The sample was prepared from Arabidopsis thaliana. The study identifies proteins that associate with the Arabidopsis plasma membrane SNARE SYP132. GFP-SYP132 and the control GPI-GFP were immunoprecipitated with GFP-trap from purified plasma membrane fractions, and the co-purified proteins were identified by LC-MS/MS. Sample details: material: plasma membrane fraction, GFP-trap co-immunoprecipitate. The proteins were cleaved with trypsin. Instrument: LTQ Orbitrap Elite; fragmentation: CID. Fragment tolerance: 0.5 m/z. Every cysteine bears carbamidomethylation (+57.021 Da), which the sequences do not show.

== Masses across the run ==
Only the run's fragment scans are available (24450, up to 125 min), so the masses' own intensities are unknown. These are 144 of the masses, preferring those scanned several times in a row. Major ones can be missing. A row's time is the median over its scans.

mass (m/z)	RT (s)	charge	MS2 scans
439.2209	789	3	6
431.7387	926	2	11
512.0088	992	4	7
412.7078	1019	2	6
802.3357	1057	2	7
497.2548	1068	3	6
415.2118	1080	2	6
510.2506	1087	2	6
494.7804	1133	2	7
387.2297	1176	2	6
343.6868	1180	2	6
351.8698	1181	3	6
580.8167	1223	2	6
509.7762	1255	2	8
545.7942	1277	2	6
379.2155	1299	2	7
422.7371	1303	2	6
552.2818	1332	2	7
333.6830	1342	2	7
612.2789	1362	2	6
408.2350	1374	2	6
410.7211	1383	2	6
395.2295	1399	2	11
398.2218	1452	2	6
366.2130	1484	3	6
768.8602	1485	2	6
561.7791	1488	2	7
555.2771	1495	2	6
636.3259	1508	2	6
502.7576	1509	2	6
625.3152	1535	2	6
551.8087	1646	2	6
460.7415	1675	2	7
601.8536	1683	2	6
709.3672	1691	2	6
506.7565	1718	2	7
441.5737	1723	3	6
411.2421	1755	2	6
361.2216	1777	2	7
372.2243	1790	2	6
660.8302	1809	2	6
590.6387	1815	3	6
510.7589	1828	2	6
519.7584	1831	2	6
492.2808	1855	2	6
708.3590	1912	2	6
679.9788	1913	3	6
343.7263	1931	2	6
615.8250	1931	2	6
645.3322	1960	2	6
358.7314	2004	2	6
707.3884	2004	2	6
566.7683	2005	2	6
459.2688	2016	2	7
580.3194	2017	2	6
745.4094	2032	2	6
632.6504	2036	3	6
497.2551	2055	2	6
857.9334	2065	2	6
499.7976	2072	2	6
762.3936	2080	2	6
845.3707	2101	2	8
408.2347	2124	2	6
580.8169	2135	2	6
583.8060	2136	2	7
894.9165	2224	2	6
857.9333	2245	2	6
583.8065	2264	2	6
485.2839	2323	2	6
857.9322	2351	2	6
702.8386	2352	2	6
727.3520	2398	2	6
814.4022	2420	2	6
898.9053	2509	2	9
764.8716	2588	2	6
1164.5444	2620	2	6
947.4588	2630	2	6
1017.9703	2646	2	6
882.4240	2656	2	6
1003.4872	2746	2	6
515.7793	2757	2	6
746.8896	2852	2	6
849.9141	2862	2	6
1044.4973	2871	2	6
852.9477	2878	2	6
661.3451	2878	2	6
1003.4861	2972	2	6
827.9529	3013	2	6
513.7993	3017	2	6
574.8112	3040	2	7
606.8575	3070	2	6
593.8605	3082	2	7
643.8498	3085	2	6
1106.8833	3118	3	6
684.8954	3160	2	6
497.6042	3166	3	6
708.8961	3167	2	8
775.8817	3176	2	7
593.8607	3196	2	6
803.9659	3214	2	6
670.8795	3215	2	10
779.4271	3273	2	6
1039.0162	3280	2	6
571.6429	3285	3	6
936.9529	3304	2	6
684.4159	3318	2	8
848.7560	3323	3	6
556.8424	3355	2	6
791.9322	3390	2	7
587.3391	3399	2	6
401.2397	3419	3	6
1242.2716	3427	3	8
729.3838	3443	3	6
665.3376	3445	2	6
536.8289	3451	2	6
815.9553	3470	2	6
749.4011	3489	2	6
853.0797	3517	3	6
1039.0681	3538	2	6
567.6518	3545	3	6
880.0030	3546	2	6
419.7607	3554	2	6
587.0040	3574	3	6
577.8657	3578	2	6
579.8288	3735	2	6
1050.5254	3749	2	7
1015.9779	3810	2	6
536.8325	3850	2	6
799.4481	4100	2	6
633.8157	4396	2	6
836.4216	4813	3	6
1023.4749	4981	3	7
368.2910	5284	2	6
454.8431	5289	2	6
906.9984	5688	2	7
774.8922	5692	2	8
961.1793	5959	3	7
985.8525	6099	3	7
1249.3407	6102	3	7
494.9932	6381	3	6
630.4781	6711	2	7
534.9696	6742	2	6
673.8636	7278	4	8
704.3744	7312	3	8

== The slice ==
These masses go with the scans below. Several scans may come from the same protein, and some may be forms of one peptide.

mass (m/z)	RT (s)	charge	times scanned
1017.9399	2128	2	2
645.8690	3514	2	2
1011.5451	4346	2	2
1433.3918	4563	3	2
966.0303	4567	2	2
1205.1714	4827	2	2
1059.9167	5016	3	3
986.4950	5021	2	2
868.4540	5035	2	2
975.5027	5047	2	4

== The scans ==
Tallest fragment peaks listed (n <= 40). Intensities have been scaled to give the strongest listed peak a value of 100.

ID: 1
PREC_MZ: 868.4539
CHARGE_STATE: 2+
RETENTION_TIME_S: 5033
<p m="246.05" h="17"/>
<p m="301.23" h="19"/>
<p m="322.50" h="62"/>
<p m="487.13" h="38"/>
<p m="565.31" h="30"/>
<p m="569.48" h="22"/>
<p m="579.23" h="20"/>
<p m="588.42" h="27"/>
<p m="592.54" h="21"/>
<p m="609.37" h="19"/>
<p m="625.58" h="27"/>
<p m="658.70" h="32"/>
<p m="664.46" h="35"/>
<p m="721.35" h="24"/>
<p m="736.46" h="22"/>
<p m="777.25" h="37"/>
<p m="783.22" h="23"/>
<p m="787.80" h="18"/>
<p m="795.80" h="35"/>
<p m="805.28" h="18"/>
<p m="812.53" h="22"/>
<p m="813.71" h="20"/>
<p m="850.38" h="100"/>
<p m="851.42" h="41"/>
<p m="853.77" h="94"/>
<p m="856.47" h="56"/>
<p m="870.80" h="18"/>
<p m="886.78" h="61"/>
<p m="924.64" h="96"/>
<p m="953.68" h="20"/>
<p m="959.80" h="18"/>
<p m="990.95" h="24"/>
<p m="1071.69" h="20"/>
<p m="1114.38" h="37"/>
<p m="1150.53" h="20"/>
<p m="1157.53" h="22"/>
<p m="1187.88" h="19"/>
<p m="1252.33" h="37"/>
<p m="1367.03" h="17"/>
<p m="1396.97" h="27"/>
Top hit: NEQDVLLFIDNIFR - firm
From: ATP synthase subunit beta, chloroplastic (atpB, P19366)
Identified fragments: 322.50 (y2 +FR), 664.46 (y5 +DNI), 777.25 (y6 +I), 924.64 (y7 +F), 1150.53 (y9 +LL), 625.58 (y10²⁺ +V), 487.13 (b4), 812.53 (b7 +VLL), 959.80 (b8 +F), 1187.88 (b10 +ID), 569.48 (b5-NH3), 1396.97 (b12-H2O)

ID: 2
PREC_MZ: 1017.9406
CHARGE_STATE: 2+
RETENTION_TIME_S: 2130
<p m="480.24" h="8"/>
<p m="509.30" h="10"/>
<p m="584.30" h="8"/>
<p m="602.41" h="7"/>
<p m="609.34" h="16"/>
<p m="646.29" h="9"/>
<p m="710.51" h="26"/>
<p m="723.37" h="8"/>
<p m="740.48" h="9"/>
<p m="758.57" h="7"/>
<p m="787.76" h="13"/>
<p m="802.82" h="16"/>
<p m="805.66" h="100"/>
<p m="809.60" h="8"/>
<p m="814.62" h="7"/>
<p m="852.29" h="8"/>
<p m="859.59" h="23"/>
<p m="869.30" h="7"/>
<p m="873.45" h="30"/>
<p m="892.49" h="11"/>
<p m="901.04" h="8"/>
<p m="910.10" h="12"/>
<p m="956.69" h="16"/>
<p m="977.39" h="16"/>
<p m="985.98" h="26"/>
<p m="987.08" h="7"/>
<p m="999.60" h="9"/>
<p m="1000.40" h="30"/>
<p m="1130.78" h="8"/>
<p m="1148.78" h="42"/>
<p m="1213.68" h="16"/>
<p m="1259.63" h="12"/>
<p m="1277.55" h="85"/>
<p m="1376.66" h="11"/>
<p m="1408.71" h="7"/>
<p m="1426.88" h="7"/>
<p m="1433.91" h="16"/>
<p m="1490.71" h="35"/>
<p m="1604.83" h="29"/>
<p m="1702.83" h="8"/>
Top hit: DTTLNGGVEQM[Oxidation]YTEM[Oxidation]ASR - firm
From: Large ribosomal subunit protein eL20x (RPL18AC, Q9LUD4)
Identified fragments: 480.24 (y4), 609.34 (y5 +E), 710.51 (y6 +T), 873.45 (y7 +Y), 1148.78 (y9 +QM[Oxidation]), 1277.55 (y10 +E), 1376.66 (y11 +V), 1490.71 (y13 +GG), 1604.83 (y14 +N), 802.82 (y14²⁺), 859.59 (y15²⁺ +L), 910.10 (y16²⁺ +T), 602.41 (b6), 758.57 (b8 +GV), 1426.88 (b13), 1702.83 (b15 +EM[Oxidation]), 1259.63 (y10-H2O), 901.04 (y16-H2O²⁺), 584.30 (b6-H2O), 740.48 (b8-H2O), 1408.71 (b13-H2O)

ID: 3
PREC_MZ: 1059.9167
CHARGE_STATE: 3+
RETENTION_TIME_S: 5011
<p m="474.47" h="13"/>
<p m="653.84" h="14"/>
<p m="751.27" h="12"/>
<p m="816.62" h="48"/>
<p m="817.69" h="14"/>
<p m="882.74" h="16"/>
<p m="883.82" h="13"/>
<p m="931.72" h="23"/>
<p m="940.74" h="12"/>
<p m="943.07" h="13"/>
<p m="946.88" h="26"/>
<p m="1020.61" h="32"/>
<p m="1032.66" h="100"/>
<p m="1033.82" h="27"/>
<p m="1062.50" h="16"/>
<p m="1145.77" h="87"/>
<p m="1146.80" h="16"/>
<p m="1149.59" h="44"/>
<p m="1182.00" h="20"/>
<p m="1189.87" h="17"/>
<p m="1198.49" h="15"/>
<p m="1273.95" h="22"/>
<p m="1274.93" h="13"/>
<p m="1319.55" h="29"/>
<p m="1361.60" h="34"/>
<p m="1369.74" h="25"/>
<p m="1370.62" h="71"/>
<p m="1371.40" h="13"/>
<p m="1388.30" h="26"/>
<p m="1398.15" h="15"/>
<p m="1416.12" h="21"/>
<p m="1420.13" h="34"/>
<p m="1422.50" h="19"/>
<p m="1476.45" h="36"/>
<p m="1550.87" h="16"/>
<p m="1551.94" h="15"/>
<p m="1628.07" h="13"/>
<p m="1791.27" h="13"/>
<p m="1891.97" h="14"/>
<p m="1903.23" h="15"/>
Top hit: INIVTEIVKEFELVYNKLTDTQLAEVR - firm
From: ATP synthase subunit delta, chloroplastic (ATPD, Q9SSS9)
Identified fragments: 474.47 (y4), 816.62 (y7 +TQL), 931.72 (y8 +D), 1032.66 (y9 +T), 1145.77 (y10 +L), 1273.95 (y11 +K), 1550.87 (y13 +YN), 1891.97 (y16 +ELV), 1198.49 (y20²⁺), 1319.55 (y22²⁺ +EI), 882.74 (b8), 1416.12 (b12), 1628.07 (b14 +LV), 1791.27 (b15 +Y), 1182.00 (b20²⁺), 1388.30 (b24²⁺), 946.88 (y16²⁺ or y24³⁺), 1369.74 (y23²⁺ or y12-H2O), 817.69 (y7 13C), 1033.82 (y9 13C), 1146.80 (y10 13C), 1274.93 (y11 13C), 1551.94 (y13 13C)

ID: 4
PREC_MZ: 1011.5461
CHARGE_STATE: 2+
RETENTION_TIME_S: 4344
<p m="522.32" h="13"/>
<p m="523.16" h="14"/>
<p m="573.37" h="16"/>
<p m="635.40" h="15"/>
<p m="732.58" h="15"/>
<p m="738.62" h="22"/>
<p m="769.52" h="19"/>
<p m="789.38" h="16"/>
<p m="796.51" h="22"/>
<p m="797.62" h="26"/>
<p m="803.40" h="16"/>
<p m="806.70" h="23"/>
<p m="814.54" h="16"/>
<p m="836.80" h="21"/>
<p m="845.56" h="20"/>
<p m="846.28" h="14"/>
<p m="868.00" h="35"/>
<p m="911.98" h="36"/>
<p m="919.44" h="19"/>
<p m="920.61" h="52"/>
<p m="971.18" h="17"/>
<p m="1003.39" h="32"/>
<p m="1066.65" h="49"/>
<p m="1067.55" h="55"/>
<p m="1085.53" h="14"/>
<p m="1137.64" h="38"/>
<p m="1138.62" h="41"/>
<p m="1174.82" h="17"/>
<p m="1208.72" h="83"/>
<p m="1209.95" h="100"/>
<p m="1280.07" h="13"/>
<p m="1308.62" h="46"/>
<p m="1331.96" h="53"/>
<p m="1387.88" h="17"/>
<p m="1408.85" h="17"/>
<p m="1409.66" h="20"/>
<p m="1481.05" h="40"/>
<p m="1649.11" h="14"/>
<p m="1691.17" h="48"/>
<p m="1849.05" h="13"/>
Top hit: GM[Oxidation]GAPLATVAAFNAVLFTVR - good
From: Mitochondrial carnitine/acylcarnitine carrier-like protein (BOU, Q93XM7)
Identified fragments: 522.32 (y4), 635.40 (y5 +L), 919.44 (y8 +NAV), 1066.65 (y9 +F), 1137.64 (y10 +A), 1208.72 (y11 +A), 1408.85 (y13 +TV), 845.56 (y16²⁺ +PLA), 814.54 (b9), 1387.88 (b15), 796.51 (b9-H2O), 1085.53 (b12-H2O), 1003.39 (p-NH3²⁺)

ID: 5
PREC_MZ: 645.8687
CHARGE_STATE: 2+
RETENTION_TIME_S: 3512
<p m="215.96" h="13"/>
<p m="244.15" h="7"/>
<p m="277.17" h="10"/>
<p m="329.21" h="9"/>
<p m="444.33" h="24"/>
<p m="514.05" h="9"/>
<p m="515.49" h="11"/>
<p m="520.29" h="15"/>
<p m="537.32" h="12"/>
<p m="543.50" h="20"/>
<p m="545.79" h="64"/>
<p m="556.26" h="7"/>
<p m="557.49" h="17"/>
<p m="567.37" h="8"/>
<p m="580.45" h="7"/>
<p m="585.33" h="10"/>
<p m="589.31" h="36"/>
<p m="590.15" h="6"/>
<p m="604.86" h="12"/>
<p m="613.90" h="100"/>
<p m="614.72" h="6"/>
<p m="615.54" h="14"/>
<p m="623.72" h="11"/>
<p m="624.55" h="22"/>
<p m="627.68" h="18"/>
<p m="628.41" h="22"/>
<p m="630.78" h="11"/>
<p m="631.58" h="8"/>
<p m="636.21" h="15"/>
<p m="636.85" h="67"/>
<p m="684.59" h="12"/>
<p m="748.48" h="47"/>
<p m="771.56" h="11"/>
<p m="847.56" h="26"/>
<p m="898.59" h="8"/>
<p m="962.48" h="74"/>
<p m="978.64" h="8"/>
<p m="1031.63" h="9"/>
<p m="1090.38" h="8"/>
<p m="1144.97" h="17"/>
Top hit: ISKDVVEM[Oxidation]LLK - firm
From: V-type proton ATPase subunit G1 (VHA-G1, O82628)
Identified fragments: 520.29 (y4), 748.48 (y6 +VE), 847.56 (y7 +V), 962.48 (y8 +D), 545.79 (y9²⁺ +K), 589.31 (y10²⁺ +S), 329.21 (b3 +ISK), 444.33 (b4 +D), 543.50 (b5 +V), 771.56 (b7 +VE), 1031.63 (b9 +M[Oxidation]L), 580.45 (y10-H2O²⁺), 624.55 (b6-H2O), 636.85 (p-H2O²⁺)

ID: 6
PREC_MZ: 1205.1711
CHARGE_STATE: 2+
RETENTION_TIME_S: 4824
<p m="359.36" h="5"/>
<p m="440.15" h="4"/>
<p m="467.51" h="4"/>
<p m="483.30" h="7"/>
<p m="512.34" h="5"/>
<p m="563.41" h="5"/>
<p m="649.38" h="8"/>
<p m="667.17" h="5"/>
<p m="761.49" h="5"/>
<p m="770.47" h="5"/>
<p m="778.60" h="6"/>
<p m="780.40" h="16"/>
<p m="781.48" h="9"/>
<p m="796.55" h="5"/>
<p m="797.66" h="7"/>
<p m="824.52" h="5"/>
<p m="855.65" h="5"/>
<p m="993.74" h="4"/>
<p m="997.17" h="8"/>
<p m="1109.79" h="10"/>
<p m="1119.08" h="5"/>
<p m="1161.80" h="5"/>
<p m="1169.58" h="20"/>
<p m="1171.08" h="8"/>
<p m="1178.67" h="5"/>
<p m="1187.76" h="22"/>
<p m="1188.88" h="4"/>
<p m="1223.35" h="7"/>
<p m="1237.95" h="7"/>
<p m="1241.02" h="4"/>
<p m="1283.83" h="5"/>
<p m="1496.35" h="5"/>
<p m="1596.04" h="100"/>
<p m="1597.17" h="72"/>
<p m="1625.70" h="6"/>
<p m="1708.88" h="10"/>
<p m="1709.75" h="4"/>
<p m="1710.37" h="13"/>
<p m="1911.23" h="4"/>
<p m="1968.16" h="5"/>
Top hit: NSQLGNSIPDTISNIAALLQVLK - good
From: Protein disulfide isomerase pTAC5, chloroplastic (PTAC5, A1A6M1)
Identified fragments: 359.36 (y3 +VLK), 855.65 (y8), 1169.58 (y11 +SNI), 1596.04 (y15), 1708.88 (y16 +I), 1625.70 (b16), 483.30 (b5-NH3), 796.55 (b8-H2O), 1223.35 (b12-NH3), 1597.17 (y15 13C), 1709.75 (y16 13C)

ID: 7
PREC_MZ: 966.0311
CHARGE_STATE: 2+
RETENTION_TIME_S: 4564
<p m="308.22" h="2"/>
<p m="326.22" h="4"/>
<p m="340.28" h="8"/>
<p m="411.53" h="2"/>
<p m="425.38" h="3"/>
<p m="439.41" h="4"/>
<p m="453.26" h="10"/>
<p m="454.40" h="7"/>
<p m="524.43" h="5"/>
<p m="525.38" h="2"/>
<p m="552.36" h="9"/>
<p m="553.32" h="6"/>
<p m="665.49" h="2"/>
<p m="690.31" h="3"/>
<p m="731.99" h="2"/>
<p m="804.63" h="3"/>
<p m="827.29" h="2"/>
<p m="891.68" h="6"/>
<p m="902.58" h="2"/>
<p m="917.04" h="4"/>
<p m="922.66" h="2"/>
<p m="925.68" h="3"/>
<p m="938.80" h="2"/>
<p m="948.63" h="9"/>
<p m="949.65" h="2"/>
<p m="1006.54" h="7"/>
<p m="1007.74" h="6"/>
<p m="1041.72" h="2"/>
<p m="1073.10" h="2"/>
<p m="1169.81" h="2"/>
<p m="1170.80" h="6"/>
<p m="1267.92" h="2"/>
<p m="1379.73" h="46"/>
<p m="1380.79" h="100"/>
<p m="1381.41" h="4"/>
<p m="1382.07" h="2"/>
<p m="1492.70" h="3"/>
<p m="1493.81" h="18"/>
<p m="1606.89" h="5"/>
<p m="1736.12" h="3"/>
Top hit: VPEILPLYDILNEFQK - firm
From: DUF21 domain-containing protein At4g33700 (CBSDUF6, Q8VZI2)
Identified fragments: 665.49 (y5), 891.68 (y7 +IL), 1006.54 (y8 +D), 1379.73 (y11 +PLY), 690.31 (y11²⁺), 326.22 (b3 +VPE), 439.41 (b4 +I), 552.36 (b5 +L), 925.68 (b8 +PLY), 1380.79 (b12), 308.22 (b3-H2O), 524.43 (a5)

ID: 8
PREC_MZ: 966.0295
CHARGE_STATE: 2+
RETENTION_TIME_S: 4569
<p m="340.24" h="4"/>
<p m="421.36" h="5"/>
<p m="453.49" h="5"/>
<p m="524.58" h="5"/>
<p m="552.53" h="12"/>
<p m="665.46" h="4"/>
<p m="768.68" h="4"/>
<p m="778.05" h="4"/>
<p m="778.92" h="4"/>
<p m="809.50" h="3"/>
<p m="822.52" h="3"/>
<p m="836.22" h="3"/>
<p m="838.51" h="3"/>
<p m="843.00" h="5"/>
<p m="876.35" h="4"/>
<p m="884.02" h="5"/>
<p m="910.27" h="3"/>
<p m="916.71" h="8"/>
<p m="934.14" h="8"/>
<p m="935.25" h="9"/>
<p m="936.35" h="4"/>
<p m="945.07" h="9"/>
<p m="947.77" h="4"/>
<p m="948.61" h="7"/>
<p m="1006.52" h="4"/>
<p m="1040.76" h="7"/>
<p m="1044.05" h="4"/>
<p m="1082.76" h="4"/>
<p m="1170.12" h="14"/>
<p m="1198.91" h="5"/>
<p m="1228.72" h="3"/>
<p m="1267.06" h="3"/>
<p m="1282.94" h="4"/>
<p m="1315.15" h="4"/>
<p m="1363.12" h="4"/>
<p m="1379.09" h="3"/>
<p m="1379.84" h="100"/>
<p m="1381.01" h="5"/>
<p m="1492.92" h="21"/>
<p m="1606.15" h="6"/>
The same precursor as scan 7 and at about the same time. Shared peaks include that scan's b5, y5 and y11.
Top hit: VPEILPLYDILNEFQK - firm
From: DUF21 domain-containing protein At4g33700 (CBSDUF6, Q8VZI2)
Identified fragments: 665.46 (y5), 1282.94 (y10), 1379.84 (y11 +P), 1492.92 (y12 +L), 1606.15 (y13 +I), 916.71 (y15²⁺ +PE), 552.53 (b5), 1040.76 (b9), 421.36 (b4-H2O), 524.58 (a5)

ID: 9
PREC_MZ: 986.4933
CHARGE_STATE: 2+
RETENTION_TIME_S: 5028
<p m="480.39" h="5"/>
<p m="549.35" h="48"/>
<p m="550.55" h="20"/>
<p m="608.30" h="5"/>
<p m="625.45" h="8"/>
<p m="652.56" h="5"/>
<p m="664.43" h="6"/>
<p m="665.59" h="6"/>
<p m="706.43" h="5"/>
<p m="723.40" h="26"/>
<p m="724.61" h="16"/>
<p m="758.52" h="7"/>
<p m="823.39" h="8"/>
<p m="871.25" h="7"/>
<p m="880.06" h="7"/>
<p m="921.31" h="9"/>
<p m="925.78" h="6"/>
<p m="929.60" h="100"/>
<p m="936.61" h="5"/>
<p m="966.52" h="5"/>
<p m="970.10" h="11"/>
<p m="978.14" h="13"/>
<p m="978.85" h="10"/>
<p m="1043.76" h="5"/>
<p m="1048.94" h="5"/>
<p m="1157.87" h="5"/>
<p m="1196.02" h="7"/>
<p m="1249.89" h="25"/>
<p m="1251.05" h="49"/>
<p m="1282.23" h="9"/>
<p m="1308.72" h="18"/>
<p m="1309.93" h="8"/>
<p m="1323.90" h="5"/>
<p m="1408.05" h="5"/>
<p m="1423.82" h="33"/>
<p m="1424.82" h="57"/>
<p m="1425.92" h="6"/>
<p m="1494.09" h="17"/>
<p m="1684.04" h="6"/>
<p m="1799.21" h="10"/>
Top hit: DVNEQDVLLFIDNIFR, carrying a sodium ion in place of a proton (+21.982 Da) at an undetermined site - tentative
From: ATP synthase subunit beta, chloroplastic (atpB, P19366), if the peptide is right
Identified fragments: 549.35 (y4), 664.43 (y5 +D), 1249.89 (y10), 625.45 (y10²⁺), 480.39 (b4), 608.30 (b5 +Q), 723.40 (b6 +D), 1308.72 (b11), 1423.82 (b12 +D), 706.43 (b6-NH3), 550.55 (y4 13C)

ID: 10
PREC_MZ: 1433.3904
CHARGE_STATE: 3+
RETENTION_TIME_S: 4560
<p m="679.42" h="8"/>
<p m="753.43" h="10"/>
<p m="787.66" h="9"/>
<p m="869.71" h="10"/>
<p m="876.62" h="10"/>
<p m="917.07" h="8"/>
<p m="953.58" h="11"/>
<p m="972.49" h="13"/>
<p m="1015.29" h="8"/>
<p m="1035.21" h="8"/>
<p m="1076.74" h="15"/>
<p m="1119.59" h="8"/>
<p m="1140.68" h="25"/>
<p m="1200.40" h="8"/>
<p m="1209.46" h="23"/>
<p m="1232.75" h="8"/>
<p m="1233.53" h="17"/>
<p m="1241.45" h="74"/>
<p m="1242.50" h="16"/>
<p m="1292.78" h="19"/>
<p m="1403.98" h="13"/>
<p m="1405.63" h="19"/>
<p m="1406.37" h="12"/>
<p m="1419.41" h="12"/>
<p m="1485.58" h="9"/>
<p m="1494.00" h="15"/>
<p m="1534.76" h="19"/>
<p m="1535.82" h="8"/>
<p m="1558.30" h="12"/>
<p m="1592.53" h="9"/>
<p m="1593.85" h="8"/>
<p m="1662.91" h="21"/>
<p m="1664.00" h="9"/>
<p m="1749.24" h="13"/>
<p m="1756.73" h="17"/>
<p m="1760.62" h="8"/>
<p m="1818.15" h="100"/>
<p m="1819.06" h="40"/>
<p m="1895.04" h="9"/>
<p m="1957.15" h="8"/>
Top hit: RNDTM[Oxidation]ELTVTDIEKLEQVFSDPQVLNFFANPTITVEK - good
From: ATP synthase subunit delta, chloroplastic (ATPD, Q9SSS9)
Identified fragments: 787.66 (y7), 972.49 (y9 +AN), 1119.59 (y10 +F), 1494.00 (y13 +LNF), 1818.15 (y16 +PQV), 1957.15 (y34²⁺), 876.62 (b7), 1076.74 (b9 +TV), 1292.78 (b11 +TD), 1405.63 (b12 +I), 1534.76 (b13 +E), 1662.91 (b14 +K), 1241.45 (b21²⁺), 1756.73 (b30²⁺), 1535.82 (b13 13C), 1819.06 (y16 13C)

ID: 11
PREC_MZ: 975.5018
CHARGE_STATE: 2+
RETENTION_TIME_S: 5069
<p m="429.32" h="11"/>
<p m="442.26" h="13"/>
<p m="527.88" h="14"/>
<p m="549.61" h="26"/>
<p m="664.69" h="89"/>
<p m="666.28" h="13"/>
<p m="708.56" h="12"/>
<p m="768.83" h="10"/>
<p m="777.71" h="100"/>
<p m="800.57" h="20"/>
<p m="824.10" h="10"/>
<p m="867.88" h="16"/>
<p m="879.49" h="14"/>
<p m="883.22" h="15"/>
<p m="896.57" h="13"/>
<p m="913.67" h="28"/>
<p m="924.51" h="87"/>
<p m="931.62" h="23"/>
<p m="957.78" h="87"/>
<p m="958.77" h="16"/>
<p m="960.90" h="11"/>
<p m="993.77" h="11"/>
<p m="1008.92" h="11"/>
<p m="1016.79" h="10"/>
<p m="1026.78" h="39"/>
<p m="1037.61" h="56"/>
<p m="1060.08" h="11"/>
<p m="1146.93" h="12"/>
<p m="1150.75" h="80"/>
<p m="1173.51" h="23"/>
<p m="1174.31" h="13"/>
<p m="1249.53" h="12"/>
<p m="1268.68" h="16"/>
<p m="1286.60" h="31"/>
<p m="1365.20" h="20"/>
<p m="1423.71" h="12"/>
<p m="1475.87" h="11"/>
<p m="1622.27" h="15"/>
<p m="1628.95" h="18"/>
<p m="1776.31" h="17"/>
Compared with scan 1, this peptide measures about 214.10 Da heavier. Recurring here: that scan's y5, y6, y7 and y9. Shifted by that mass: scan 1's b7 to 1026.78 (b9 here).
Top hit: DVNEQDVLLFIDNIFR - firm
From: ATP synthase subunit beta, chloroplastic (atpB, P19366)
Identified fragments: 549.61 (y4), 664.69 (y5 +D), 777.71 (y6 +I), 924.51 (y7 +F), 1037.61 (y8 +L), 1150.75 (y9 +L), 1365.20 (y11 +DV), 1622.27 (y13 +EQ), 800.57 (b7), 913.67 (b8 +L), 1026.78 (b9 +L), 1286.60 (b11 +FI), 1628.95 (b14 +DNI), 1776.31 (b15 +F), 896.57 (b8-NH3), 1008.92 (b9-H2O), 1268.68 (b11-H2O)

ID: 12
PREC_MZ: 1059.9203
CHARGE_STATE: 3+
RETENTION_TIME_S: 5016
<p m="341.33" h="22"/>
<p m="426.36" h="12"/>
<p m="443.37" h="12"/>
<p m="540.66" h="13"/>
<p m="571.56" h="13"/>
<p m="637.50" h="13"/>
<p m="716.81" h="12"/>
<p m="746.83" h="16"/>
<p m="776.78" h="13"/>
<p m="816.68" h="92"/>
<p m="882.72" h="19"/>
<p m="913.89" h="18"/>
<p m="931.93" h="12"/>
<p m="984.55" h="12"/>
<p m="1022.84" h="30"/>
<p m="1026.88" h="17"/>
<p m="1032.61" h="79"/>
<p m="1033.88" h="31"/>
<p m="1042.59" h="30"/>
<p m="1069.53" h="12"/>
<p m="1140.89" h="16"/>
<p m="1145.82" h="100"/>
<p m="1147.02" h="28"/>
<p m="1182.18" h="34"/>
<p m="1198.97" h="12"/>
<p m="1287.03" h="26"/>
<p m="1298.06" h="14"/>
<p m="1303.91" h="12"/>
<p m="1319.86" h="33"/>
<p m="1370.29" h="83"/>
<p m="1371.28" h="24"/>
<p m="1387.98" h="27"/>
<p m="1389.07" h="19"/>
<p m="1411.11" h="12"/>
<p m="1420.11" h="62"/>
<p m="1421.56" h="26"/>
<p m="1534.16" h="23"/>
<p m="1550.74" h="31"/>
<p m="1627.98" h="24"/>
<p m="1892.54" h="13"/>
Same precursor as scan 3 and at about the same time. Recurring here: that scan's b8, b14, y7, y8, y9, y10 and y13.
Top hit: INIVTEIVKEFELVYNKLTDTQLAEVR - good
From: ATP synthase subunit delta, chloroplastic (ATPD, Q9SSS9)
Identified fragments: 816.68 (y7), 931.93 (y8 +D), 1032.61 (y9 +T), 1145.82 (y10 +L), 637.50 (y11²⁺ +K), 1387.98 (y12 +N), 1550.74 (y13 +Y), 913.89 (y23³⁺), 984.55 (y25³⁺ +IV), 341.33 (b3 +INI), 882.72 (b8), 1287.03 (b11 +KEF), 1627.98 (b14 +ELV), 1389.07 (y12 13C)

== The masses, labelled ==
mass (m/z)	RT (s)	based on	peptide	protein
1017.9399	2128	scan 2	DTTLNGGVEQM[Oxidation]YTEM[Oxidation]ASR	RPL18AC
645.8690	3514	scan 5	ISKDVVEM[Oxidation]LLK	VHA-G1
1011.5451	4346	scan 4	GM[Oxidation]GAPLATVAAFNAVLFTVR	BOU
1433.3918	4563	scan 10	RNDTM[Oxidation]ELTVTDIEKLEQVFSDPQVLNFFANPTITVEK	ATPD
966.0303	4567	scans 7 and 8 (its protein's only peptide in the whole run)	VPEILPLYDILNEFQK	CBSDUF6 (rests on one peptide)
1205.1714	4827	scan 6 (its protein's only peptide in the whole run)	NSQLGNSIPDTISNIAALLQVLK	PTAC5 (rests on one peptide)
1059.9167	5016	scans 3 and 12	INIVTEIVKEFELVYNKLTDTQLAEVR	ATPD
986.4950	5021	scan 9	DVNEQDVLLFIDNIFR and a sodium ion in place of a proton (+21.982 Da), position not fixed by the fragments (only a guess)	atpB, if the peptide is right
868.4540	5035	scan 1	NEQDVLLFIDNIFR	atpB
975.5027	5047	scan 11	DVNEQDVLLFIDNIFR	atpB

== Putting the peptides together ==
- Scans 1 and 11: 2 peptides of ATP synthase subunit beta, chloroplastic (atpB, P19366). These scans cover residues 262-277 of its 498 residues. Scan 9 may belong here too.
- Scans 3, 10 and 12: 2 peptides of ATP synthase subunit delta, chloroplastic (ATPD, Q9SSS9). These scans cover residues 65-101 and 132-158 of its 234 residues.